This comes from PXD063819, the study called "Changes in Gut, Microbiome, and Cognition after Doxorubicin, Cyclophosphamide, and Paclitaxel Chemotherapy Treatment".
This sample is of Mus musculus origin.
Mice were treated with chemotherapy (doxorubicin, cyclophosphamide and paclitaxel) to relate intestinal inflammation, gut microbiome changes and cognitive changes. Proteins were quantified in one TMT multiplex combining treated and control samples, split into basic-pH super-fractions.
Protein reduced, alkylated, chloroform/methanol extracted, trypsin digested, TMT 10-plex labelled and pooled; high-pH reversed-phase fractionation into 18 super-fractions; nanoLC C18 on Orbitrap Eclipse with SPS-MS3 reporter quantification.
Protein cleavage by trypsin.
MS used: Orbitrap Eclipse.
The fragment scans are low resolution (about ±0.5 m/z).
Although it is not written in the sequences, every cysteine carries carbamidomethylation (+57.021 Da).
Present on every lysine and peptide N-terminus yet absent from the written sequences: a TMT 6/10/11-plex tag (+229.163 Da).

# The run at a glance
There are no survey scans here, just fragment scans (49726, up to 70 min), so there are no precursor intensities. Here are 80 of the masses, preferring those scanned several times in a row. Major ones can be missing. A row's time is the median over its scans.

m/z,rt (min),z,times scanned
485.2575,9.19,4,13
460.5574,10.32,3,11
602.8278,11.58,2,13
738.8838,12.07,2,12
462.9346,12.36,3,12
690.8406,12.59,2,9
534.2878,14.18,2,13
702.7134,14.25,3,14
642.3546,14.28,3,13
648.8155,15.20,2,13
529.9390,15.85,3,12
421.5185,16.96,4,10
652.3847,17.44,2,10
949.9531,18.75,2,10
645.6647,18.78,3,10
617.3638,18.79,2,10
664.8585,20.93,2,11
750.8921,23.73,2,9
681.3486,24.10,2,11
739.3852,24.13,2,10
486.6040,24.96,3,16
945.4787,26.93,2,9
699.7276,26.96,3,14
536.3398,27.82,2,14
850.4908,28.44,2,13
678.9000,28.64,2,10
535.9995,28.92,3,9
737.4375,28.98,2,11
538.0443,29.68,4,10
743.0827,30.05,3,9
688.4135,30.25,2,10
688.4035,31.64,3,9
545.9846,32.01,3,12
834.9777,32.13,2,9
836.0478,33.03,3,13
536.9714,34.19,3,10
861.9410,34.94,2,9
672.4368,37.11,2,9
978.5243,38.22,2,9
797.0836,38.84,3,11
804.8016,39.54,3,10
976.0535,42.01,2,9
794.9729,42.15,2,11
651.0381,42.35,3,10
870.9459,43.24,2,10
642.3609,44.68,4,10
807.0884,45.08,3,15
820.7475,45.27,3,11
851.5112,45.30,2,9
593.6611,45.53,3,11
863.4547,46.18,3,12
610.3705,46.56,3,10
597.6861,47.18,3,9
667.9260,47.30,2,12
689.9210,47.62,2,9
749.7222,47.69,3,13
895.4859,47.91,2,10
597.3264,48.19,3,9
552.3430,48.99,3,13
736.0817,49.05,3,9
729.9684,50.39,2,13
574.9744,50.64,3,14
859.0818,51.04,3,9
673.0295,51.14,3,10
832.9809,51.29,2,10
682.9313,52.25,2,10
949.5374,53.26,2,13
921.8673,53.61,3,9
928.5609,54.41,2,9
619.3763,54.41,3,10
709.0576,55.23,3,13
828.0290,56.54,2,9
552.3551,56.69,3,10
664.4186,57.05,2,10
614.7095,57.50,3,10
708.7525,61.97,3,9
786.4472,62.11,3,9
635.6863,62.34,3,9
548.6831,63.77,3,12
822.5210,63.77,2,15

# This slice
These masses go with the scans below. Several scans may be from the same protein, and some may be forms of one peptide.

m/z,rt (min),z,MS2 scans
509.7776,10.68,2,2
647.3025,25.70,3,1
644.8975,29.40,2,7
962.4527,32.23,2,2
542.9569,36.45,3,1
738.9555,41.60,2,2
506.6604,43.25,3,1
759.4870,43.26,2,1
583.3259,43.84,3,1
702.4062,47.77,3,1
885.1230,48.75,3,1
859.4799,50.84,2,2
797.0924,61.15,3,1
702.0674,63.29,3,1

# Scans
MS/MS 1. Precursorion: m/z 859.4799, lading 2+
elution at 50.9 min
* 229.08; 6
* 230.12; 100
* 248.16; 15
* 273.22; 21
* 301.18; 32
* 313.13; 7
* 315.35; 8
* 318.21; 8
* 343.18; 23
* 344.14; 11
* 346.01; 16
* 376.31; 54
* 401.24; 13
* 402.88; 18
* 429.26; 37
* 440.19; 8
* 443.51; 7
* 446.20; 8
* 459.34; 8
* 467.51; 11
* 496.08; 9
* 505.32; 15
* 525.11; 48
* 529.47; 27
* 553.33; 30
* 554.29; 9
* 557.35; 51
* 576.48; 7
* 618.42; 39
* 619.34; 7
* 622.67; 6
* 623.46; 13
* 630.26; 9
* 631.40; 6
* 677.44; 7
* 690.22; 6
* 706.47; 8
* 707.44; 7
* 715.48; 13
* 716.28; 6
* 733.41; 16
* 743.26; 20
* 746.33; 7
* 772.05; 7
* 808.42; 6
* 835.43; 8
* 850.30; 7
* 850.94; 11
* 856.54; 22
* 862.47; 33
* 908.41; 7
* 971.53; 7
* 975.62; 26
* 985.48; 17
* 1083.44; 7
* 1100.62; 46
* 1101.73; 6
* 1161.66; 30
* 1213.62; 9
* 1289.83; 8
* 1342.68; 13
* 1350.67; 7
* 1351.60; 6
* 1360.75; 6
Call: AQQWLEDLEK
P(correct): 99%
From: Ras-related protein Rab-17 (Rab17, P35292)
Peak assignments:
376.31 → y1
557.35 → b3
1100.62 → b7
618.42 → y3
429.26 → b2
862.47 → y5
301.18 → b1
1161.66 → y7
529.47 → a3
975.62 → y6
856.54 → b5
273.22 → a1
743.26 → b4
985.48 → b6
733.41 → y4
505.32 → y2
715.48 → a4 or y4-H2O
401.24 → a2
1342.68 → b9
1213.62 → b8
1289.83 → y8
619.34 → y3 isotope
1083.44 → b7-NH3
1101.73 → b7 isotope

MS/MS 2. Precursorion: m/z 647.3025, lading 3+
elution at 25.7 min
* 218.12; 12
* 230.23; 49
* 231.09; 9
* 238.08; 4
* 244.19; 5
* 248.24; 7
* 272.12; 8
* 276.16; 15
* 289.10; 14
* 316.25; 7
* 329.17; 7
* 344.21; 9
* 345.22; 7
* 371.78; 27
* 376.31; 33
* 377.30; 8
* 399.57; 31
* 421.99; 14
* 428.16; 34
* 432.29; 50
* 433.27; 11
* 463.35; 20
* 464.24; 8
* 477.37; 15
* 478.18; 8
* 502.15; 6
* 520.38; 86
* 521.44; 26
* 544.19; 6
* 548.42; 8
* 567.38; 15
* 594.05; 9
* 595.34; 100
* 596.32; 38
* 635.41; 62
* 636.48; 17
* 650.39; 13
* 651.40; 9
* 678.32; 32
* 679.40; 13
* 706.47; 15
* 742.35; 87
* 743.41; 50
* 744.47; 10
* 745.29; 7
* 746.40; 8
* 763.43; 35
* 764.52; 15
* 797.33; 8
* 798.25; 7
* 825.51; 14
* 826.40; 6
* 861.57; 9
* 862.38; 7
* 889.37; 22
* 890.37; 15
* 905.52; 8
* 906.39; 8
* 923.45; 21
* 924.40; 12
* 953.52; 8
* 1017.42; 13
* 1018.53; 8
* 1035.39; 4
Call: SDYM[+15.9949]FQCGADGSK
P(correct): 99%
From: Glutathione synthetase (Gss, P51855)
Peak assignments:
595.34 → b3
742.35 → b4
520.38 → y3
635.41 → y4
432.29 → b2
743.41 → b4 isotope
596.32 → b3 isotope
763.43 → y6
376.31 → y1
521.44 → y3 isotope
889.37 → b5
923.45 → y7
463.35 → y2
636.48 → y4 isotope
706.47 → y5
567.38 → a3
764.52 → y6 isotope
890.37 → b5 isotope
1017.42 → b6
924.40 → y7 isotope
433.27 → b2 isotope
464.24 → y2 isotope
377.30 → y1 isotope
905.52 → y7-H2O
1018.53 → b6 isotope

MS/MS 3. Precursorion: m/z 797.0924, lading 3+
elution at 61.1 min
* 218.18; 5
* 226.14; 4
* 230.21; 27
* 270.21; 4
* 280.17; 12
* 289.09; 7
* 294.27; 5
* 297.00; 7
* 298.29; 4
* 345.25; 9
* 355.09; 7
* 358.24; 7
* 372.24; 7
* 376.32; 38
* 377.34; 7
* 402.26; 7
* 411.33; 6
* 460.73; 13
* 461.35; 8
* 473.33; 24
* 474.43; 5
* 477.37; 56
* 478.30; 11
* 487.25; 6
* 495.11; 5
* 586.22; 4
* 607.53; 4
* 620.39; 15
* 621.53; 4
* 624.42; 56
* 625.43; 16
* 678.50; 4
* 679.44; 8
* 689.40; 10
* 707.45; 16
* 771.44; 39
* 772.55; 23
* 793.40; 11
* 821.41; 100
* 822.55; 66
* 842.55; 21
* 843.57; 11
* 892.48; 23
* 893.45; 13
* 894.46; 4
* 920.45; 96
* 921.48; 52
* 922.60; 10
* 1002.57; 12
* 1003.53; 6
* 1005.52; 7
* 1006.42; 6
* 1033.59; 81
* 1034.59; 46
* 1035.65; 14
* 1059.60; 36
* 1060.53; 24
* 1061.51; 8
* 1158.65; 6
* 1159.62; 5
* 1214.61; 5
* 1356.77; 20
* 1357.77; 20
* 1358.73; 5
Call: QDFSNVLPTVGCAFFTK
P(correct): 99%
From: Ras-related protein Rab-17 (Rab17, P35292)
Peak assignments:
821.41 → b5
920.45 → b6
1033.59 → b7
822.55 → b5 isotope
624.42 → y3
477.37 → y2
921.48 → b6 isotope
1034.59 → b7 isotope
771.44 → y4
376.32 → y1
1059.60 → y7
473.33 → b2
1060.53 → y7 isotope
892.48 → a6
772.55 → y4 isotope
842.55 → y5
1356.77 → y10
1357.77 → y10 isotope
625.43 → y3 isotope
707.45 → b4
620.39 → b3
1002.57 → y6
478.30 → y2 isotope
793.40 → a5
843.57 → y5 isotope
689.40 → b4-H2O
358.24 → b1
377.34 → y1 isotope
1003.53 → y6 isotope
1158.65 → y8
474.43 → b2 isotope
1159.62 → y8 isotope
621.53 → b3 isotope

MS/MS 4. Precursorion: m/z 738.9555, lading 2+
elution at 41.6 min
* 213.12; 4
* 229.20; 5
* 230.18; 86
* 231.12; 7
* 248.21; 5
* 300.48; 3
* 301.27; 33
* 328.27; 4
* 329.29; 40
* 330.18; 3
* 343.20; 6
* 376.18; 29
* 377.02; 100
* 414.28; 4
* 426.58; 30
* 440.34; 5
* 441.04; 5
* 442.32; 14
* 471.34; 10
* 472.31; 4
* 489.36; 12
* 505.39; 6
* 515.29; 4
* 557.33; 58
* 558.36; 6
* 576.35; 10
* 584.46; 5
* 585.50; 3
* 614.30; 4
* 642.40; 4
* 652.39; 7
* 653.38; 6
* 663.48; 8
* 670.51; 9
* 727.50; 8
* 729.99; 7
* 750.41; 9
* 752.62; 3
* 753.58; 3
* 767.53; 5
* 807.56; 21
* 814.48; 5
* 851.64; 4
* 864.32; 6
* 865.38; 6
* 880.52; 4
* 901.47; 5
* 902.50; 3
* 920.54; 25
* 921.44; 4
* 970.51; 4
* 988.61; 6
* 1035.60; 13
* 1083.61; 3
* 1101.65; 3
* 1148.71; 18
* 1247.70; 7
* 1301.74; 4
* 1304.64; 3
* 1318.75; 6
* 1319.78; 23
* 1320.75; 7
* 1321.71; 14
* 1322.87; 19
Call: VLDLGSSSLK
P(correct): 99%
From: Ras-related protein Rab-17 (Rab17, P35292)
Peak assignments:
557.33 → b3
329.29 → b1
301.27 → a1
376.18 → y1
920.54 → y7
807.56 → y6
1148.71 → y9
442.32 → b2
1035.60 → y8
489.36 → y2
576.35 → y3
471.34 → y2-H2O
750.41 → y5
670.51 → b4
663.48 → y4
727.50 → b5
729.99 → precursor-H2O^2
652.39 → b4-H2O
988.61 → b8
814.48 → b6
901.47 → b7
970.51 → b8-H2O
414.28 → a2
642.40 → a4
921.44 → y7 isotope
1101.65 → b9
1083.61 → b9-H2O

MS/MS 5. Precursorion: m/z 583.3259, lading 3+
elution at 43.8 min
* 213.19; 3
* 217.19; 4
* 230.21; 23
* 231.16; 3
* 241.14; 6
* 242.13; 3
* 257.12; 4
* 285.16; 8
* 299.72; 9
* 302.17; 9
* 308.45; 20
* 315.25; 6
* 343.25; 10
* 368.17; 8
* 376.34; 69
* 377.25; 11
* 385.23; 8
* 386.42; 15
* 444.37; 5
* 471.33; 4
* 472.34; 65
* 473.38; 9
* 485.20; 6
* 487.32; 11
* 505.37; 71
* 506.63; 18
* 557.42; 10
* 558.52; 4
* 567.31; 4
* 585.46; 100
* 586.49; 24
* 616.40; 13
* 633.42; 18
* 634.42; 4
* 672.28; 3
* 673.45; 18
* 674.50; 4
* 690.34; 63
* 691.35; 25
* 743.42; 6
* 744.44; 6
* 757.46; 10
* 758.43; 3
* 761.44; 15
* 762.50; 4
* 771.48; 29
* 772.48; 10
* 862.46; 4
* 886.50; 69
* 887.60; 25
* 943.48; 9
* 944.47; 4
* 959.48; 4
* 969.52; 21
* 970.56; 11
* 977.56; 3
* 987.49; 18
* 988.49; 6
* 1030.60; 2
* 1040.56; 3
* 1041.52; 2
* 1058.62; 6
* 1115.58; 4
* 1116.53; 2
Call: LEIWDTAGQEK
P(correct): 99%
From: Ras-related protein Rab-17 (Rab17, P35292)
Peak assignments:
585.46 → b3
505.37 → y2
376.34 → y1
886.50 → b5
472.34 → b2
690.34 → y4
771.48 → b4
887.60 → b5 isotope
691.35 → y4 isotope
586.49 → b3 isotope
969.52 → b6-H2O
673.45 → y4-NH3
633.42 → y3
987.49 → b6
386.42 → b4^2
761.44 → y5
616.40 → y3-NH3
377.25 → y1 isotope
487.32 → y2-H2O
970.56 → b6-H2O isotope
772.48 → b4 isotope
557.42 → a3
343.25 → b1
473.38 → b2 isotope
315.25 → a1
1058.62 → b7
988.49 → b6 isotope
444.37 → a2
1115.58 → b8
634.42 → y3 isotope
762.50 → y5 isotope
862.46 → y6
567.31 → b3-H2O
674.50 → y4-NH3 isotope
977.56 → y7
1040.56 → b7-H2O
1116.53 → b8 isotope
1041.52 → b7-H2O isotope

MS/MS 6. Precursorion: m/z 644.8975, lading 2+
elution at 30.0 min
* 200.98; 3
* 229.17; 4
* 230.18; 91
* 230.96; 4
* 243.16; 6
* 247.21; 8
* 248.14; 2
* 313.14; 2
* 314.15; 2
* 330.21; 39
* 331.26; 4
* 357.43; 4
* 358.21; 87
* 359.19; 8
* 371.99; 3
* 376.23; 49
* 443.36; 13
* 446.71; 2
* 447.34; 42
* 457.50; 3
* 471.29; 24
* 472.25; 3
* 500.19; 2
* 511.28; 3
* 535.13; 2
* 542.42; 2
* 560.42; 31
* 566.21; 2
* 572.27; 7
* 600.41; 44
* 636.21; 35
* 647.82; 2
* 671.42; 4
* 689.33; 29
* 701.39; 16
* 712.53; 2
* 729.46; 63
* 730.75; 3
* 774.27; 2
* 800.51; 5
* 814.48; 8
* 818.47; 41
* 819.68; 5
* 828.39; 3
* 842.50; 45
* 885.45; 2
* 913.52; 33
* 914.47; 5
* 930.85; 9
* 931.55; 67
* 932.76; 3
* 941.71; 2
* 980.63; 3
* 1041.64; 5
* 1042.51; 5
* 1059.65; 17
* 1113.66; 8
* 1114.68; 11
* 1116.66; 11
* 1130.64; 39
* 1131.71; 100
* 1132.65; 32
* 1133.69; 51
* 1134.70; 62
Call: QLEELAK
P(correct): 99%
From: Glutathione synthetase (Gss, P51855)
Peak assignments:
358.21 → b1
931.55 → y6
729.46 → b4
376.23 → y1
842.50 → b5
600.41 → b3
447.34 → y2
818.47 → y5
330.21 → a1
636.21 → precursor-H2O^2
913.52 → b6
560.42 → y3
689.33 → y4
471.29 → b2
701.39 → a4
443.36 → a2
359.19 → b1 isotope
814.48 → a5
572.27 → a3
800.51 → y5-H2O
671.42 → y4-H2O
472.25 → b2 isotope
542.42 → y3-H2O

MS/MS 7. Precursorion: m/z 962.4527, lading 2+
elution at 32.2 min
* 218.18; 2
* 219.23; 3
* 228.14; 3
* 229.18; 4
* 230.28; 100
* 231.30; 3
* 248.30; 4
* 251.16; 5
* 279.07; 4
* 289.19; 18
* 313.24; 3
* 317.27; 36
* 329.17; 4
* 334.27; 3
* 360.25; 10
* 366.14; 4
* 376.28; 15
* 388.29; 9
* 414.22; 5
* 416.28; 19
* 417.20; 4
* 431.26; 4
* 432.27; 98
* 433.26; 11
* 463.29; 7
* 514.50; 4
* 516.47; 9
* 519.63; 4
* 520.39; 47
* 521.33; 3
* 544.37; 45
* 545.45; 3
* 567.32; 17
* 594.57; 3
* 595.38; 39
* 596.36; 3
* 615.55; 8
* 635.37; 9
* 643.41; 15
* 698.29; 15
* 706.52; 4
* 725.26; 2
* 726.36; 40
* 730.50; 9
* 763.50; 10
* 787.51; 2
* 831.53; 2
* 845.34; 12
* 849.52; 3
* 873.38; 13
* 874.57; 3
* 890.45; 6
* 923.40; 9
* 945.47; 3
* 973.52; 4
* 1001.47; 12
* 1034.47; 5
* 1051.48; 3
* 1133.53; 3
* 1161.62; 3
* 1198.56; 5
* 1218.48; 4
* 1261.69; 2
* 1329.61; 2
Relative to scan 2, this peptide measures about 15.99 Da lighter. Shared peaks include scan 2's b3, y1, y2, y3, y4, y5, y6 and y7. Shifted by that mass: scan 2's b4 to 726.36, b5 to 873.38, b6 to 1001.47.
Call: SDYMFQCGADGSK
P(correct): 99%
From: Glutathione synthetase (Gss, P51855)
Peak assignments:
432.27 → b2
520.39 → y3
726.36 → b4
595.38 → b3
317.27 → b1
289.19 → a1
567.32 → a3
376.28 → y1
698.29 → a4
873.38 → b5
845.34 → a5
1001.47 → b6
433.26 → b2 isotope
763.50 → y6
923.40 → y7
635.37 → y4
463.29 → y2
1034.47 → y8-NH3
414.22 → b2-H2O
1198.56 → y9
973.52 → a6
706.52 → y5
1218.48 → b8
1161.62 → b7
596.36 → b3 isotope
1133.53 → a7
1051.48 → y8
874.57 → b5 isotope
521.33 → y3 isotope
1329.61 → y10

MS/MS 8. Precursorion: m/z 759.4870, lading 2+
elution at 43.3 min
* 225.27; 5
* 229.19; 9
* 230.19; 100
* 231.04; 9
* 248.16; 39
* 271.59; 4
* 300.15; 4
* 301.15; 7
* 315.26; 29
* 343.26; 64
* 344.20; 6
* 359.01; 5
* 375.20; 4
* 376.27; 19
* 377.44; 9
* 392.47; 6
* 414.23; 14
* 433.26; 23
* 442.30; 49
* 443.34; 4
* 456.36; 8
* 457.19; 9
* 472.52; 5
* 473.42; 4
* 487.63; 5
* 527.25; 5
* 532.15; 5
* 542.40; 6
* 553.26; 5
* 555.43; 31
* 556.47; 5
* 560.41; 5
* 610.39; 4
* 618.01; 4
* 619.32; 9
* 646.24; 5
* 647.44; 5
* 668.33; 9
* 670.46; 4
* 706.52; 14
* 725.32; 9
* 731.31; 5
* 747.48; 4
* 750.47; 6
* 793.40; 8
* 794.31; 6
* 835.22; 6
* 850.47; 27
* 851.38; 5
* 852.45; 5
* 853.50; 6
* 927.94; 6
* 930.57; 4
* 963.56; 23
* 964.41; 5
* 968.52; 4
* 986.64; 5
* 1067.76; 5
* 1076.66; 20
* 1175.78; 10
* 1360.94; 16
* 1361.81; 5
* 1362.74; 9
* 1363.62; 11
Call: LVLLGSSSVGK
P(correct): 99%
From: Ras-related protein Rab-17 (Rab17, P35292)
Peak assignments:
343.26 → b1
442.30 → b2
555.43 → b3
315.26 → a1
850.47 → y7
963.56 → y8
433.26 → y2
1076.66 → y9
376.27 → y1
414.23 → a2
706.52 → y5
1175.78 → y10
668.33 → b4
619.32 → y4
793.40 → y6
750.47 → precursor-H2O^2
556.47 → b3 isotope
851.38 → y7 isotope
1067.76 → b9-H2O
986.64 → b8
964.41 → y8 isotope
443.34 → b2 isotope
968.52 → b8-H2O

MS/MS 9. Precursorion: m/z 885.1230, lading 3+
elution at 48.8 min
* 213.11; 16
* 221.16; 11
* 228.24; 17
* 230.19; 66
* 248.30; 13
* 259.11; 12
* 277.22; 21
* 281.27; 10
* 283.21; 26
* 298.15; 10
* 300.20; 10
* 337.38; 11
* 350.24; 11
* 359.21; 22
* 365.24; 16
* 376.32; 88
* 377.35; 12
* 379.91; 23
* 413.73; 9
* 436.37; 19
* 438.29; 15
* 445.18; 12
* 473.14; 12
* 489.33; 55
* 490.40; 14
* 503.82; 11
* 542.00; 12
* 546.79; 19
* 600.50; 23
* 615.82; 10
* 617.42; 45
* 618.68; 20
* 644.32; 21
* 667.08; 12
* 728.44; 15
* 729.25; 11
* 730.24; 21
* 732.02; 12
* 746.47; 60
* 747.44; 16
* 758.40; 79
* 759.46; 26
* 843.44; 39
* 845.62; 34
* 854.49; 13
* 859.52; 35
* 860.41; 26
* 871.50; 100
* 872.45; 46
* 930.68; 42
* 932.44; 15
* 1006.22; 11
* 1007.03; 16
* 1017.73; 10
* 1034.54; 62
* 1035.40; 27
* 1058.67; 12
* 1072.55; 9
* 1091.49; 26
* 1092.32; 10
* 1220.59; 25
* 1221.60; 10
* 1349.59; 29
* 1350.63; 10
Call: EGGGNNLYGEEM[+15.9949]VQALEQLK
P(correct): 99%
From: Glutathione synthetase (Gss, P51855)
Peak assignments:
871.50 → b7
376.32 → y1
758.40 → b6
1034.54 → b8
746.47 → y4
489.33 → y2
872.45 → b7 isotope
617.42 → y3
930.68 → y6
843.44 → a7
859.52 → y5
1349.59 → b11
1035.40 → b8 isotope
759.46 → b6 isotope
1091.49 → b9
1220.59 → b10
359.21 → b1
644.32 → b5
747.44 → y4 isotope
728.44 → y4-H2O
490.40 → y2 isotope
1058.67 → y7
445.18 → a3
377.35 → y1 isotope
473.14 → b3
1092.32 → b9 isotope
1350.63 → b11 isotope
1221.60 → b10 isotope

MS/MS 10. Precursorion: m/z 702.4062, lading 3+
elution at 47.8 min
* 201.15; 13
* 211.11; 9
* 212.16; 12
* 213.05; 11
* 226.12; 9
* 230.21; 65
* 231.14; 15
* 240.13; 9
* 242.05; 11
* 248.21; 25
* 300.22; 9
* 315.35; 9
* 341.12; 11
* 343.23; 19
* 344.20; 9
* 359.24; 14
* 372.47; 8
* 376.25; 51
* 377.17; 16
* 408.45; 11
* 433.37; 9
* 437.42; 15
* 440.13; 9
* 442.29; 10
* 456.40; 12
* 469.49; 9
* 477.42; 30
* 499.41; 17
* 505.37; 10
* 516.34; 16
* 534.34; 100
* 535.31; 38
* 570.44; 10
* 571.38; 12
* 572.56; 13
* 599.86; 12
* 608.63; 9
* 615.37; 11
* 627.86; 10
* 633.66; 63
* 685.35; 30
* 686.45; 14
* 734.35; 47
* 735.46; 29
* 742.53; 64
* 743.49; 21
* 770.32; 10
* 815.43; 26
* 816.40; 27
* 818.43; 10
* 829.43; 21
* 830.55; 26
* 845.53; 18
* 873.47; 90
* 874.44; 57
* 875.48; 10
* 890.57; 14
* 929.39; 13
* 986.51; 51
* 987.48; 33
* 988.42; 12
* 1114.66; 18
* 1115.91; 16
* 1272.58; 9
Call: LGVADGMLQTGVTVGTK
P(correct): 99%
From: NAD(P)H oxidoreductase RTN4IP1, mitochondrial (Rtn4ip1, Q924D0)
Peak assignments:
534.34 → y3
873.47 → b7
742.53 → b6
633.66 → y4
874.44 → b7 isotope
376.25 → y1
986.51 → b8
734.35 → y5
535.31 → y3 isotope
987.48 → b8 isotope
685.35 → b5
477.42 → y2
735.46 → y5 isotope
816.40 → y6-NH3
815.43 → y6-H2O or b15^2
743.49 → b6 isotope
343.23 → b1
1114.66 → b9
499.41 → b3
377.17 → y1 isotope
516.34 → y3-H2O
359.24 → y1-NH3
890.57 → y7
615.37 → y4-H2O
627.86 → b11-H2O^2
570.44 → b4
1272.58 → b11
608.63 → b10^2 or y10-NH3^2
315.35 → a1

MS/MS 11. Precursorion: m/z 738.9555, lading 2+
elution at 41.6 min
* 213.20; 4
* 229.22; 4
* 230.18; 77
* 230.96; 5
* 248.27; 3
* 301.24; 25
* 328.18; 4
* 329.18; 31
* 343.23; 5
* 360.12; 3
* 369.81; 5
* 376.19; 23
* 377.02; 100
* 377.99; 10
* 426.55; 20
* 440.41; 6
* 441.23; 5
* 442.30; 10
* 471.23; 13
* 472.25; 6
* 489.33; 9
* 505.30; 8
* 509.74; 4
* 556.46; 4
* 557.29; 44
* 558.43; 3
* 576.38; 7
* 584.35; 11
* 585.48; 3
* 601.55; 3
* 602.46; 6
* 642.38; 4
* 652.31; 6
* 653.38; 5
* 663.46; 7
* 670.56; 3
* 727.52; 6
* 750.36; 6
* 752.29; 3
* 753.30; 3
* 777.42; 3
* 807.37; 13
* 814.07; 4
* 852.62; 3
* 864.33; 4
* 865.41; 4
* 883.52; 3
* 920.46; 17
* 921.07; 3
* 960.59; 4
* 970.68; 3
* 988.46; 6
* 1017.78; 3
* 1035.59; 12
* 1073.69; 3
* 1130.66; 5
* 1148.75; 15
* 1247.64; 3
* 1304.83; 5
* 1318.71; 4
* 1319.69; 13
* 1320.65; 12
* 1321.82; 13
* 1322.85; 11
Same precursor as scan 4 and at about the same time. The peaks in common include scan 4's y2, y3, y4, y5, y6, y7, y8 and y9.
Call: VLDLGSSSLK
P(correct): 99%
From: Ras-related protein Rab-17 (Rab17, P35292)
Peak assignments:
557.29 → b3
329.18 → b1
301.24 → a1
376.19 → y1
920.46 → y7
1148.75 → y9
807.37 → y6
471.23 → y2-H2O
1035.59 → y8
442.30 → b2
489.33 → y2
663.46 → y4
576.38 → y3
727.52 → b5
750.36 → y5
988.46 → b8
652.31 → b4-H2O
1130.66 → y9-H2O
960.59 → a8
642.38 → a4
670.56 → b4
883.52 → b7-H2O
1073.69 → a9

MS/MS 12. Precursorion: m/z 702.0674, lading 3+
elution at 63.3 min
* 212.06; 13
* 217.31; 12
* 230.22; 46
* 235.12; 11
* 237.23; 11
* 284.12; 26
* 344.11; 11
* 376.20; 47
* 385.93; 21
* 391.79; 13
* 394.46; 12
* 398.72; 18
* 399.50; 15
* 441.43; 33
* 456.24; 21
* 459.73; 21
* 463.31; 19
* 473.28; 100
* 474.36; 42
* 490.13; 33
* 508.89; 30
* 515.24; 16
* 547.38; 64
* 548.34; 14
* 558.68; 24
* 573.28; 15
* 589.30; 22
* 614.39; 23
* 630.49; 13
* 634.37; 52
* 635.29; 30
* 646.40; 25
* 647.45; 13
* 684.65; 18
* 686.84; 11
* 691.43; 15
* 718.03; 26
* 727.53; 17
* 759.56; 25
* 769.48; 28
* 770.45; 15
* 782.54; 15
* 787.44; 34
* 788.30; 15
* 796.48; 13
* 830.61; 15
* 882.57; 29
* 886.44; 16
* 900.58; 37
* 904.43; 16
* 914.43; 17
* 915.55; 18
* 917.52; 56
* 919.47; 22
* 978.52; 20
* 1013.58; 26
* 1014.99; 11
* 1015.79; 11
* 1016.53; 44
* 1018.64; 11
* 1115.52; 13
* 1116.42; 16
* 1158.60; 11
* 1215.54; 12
Call: EFQPGEVVVMLVGNK
P(correct): 99%
From: Ras-related protein Rab-17 (Rab17, P35292)
Peak assignments:
473.28 → y2-NH3
547.38 → y3
917.52 → b6
634.37 → b3
376.20 → y1
1016.53 → b7
474.36 → y2-NH3 isotope
508.89 → b7^2
759.56 → y5
646.40 → y4
548.34 → y3 isotope
647.45 → y4 isotope
1115.52 → b8

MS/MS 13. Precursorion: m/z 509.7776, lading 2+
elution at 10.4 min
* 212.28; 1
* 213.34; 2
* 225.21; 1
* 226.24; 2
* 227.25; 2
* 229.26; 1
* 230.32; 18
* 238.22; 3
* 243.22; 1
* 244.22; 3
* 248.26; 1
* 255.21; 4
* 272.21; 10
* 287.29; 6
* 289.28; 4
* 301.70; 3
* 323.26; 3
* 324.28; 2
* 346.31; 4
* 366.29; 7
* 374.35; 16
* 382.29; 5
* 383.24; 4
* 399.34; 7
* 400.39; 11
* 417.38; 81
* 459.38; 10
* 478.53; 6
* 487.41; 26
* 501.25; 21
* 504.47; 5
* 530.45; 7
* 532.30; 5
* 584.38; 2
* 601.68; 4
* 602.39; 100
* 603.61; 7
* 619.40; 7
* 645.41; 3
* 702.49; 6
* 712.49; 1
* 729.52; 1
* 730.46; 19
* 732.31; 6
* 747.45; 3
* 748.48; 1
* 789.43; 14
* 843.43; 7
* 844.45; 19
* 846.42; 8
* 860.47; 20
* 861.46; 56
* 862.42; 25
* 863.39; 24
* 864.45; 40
Call: GSLDQNR
P(correct): 99%
From: Glutathione synthetase (Gss, P51855)
Peak assignments:
602.39 → b4
417.38 → y3
487.41 → b3
730.46 → b5
844.45 → b6
374.35 → b2
400.39 → y3-NH3
459.38 → a3
272.21 → y2-NH3
399.34 → y3-H2O
732.31 → y6
287.29 → b1
702.49 → a5
532.30 → y4
346.31 → a2
289.28 → y2
645.41 → y5
323.26 → y5^2

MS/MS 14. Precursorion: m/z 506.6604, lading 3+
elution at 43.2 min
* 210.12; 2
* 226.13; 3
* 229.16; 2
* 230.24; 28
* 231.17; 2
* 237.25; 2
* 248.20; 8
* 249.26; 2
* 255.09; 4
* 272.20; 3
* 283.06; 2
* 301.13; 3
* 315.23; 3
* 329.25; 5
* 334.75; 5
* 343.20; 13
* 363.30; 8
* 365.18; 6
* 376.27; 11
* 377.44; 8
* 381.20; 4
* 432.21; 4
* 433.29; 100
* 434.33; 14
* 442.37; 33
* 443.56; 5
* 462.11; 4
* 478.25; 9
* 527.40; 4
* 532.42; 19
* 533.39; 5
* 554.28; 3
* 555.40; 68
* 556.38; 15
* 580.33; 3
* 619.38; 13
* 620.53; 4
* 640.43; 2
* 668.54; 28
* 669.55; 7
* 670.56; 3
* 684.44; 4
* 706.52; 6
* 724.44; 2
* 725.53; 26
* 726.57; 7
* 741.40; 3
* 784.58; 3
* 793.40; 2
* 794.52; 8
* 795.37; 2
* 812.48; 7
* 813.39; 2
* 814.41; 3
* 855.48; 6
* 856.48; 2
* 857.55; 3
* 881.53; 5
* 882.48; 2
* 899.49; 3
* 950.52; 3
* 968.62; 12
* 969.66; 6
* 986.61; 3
Same neutral mass as scan 8, in a different charge state and at about the same time. Recurring here: that scan's b3, b4, b8, y1, y2, y4, y5 and y6.
Call: LVLLGSSSVGK
P(correct): 99%
From: Ras-related protein Rab-17 (Rab17, P35292)
Peak assignments:
433.29 → y2
555.40 → b3
442.37 → b2
668.54 → b4
725.53 → b5
532.42 → y3
556.38 → b3 isotope
434.33 → y2 isotope
343.20 → b1
619.38 → y4
968.62 → b8-H2O
376.27 → y1
363.30 → b5^2
726.57 → b5 isotope
669.55 → b4 isotope
812.48 → b6
706.52 → y5
969.66 → b8-H2O isotope
443.56 → b2 isotope
533.39 → y3 isotope
527.40 → a3
620.53 → y4 isotope
986.61 → b8
315.23 → a1
899.49 → b7
813.39 → b6 isotope
793.40 → y6

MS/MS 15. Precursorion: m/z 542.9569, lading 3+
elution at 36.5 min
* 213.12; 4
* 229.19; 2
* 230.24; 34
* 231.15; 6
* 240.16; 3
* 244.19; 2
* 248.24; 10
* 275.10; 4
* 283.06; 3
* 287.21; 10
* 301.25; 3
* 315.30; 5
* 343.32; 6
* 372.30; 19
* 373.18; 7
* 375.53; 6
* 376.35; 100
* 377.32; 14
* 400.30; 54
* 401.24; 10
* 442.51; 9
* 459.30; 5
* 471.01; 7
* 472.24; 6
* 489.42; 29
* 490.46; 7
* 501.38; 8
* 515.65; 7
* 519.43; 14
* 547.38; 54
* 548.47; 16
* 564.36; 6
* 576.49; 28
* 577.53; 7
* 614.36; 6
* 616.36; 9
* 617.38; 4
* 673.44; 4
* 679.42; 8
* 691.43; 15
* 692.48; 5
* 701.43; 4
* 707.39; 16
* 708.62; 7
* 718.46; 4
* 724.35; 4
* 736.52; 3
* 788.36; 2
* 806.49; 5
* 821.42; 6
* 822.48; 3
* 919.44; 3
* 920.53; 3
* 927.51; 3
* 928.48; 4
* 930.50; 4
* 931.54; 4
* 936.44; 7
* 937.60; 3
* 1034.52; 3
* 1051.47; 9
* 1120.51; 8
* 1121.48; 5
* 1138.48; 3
Call: GIFCNDDSIK
P(correct): 99%
From: Phospholipid phosphatase 1 (Plpp1, Q61469)
Peak assignments:
376.35 → y1
400.30 → b2
547.38 → b3
489.42 → y2
576.49 → y3
372.30 → a2
707.39 → b4
548.47 → b3 isotope
691.43 → y4
519.43 → a3
377.32 → y1 isotope
287.21 → b1
401.24 → b2 isotope
1051.47 → b7
679.42 → a4
1120.51 → b8-H2O
490.46 → y2 isotope
577.53 → y3 isotope
936.44 → b6
821.42 → b5
614.36 → y8^2
806.49 → y5
692.48 → y4 isotope
673.44 → y4-H2O
919.44 → b6-NH3
822.48 → b5 isotope
1138.48 → b8
937.60 → b6 isotope

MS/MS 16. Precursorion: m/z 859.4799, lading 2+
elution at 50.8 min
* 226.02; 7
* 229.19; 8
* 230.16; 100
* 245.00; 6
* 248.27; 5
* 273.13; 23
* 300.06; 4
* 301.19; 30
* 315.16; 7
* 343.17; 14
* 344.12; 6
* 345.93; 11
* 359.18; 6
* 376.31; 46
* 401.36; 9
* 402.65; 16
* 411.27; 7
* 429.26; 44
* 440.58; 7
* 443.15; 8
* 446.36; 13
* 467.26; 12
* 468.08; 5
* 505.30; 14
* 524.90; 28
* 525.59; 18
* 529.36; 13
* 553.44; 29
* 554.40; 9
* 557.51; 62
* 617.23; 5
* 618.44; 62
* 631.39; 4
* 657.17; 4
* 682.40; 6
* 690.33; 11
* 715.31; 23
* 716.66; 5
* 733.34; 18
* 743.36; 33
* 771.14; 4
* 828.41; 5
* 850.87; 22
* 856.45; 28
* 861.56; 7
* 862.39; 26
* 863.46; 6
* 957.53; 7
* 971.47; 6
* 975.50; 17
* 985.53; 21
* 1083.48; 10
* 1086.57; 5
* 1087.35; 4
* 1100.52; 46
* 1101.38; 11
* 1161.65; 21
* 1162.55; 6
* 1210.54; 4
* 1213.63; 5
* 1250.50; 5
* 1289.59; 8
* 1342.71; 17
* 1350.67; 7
The same precursor as scan 1 and at about the same time. Shared peaks include that scan's y1, y2, y3, y4, y5, y6, y7 and y8.
Call: AQQWLEDLEK
P(correct): 99%
From: Ras-related protein Rab-17 (Rab17, P35292)
Peak assignments:
618.44 → y3
1100.52 → b7
376.31 → y1
429.26 → b2
743.36 → b4
301.19 → b1
856.45 → b5
862.39 → y5
715.31 → a4 or y4-H2O
273.13 → a1
985.53 → b6
1161.65 → y7
733.34 → y4
975.50 → y6
1342.71 → b9
505.30 → y2
529.36 → a3
1101.38 → b7 isotope
1083.48 → b7-NH3
401.36 → a2
1289.59 → y8
411.27 → b2-H2O
359.18 → y1-NH3
863.46 → y5 isotope
1162.55 → y7 isotope
1213.63 → b8
828.41 → a5

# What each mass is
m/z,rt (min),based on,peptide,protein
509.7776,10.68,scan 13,GSLDQNR,Gss
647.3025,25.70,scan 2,SDYM[+15.9949]FQCGADGSK,Gss
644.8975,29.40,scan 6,QLEELAK,Gss
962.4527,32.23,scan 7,SDYMFQCGADGSK,Gss
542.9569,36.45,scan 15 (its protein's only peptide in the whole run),GIFCNDDSIK,Plpp1 (rests on one peptide)
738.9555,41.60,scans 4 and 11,VLDLGSSSLK,Rab17
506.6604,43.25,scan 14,LVLLGSSSVGK,Rab17
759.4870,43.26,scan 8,LVLLGSSSVGK,Rab17
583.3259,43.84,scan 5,LEIWDTAGQEK,Rab17
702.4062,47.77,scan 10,LGVADGMLQTGVTVGTK,Rtn4ip1
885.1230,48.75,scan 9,EGGGNNLYGEEM[+15.9949]VQALEQLK,Gss
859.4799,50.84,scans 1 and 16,AQQWLEDLEK,Rab17
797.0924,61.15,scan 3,QDFSNVLPTVGCAFFTK,Rab17
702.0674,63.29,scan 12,EFQPGEVVVMLVGNK,Rab17

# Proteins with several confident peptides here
- Scans 1, 3, 4, 5, 8, 11, 12, 14 and 16: 6 peptides of Ras-related protein Rab-17 (Rab17, P35292). These scans cover residues 22-32, 42-79 and 109-133 of its 214 residues.
- Scans 2, 6, 7, 9 and 13: 4 peptides of Glutathione synthetase (Gss, P51855). These scans cover residues 14-20, 126-138, 246-252 and 368-387 of its 474 residues.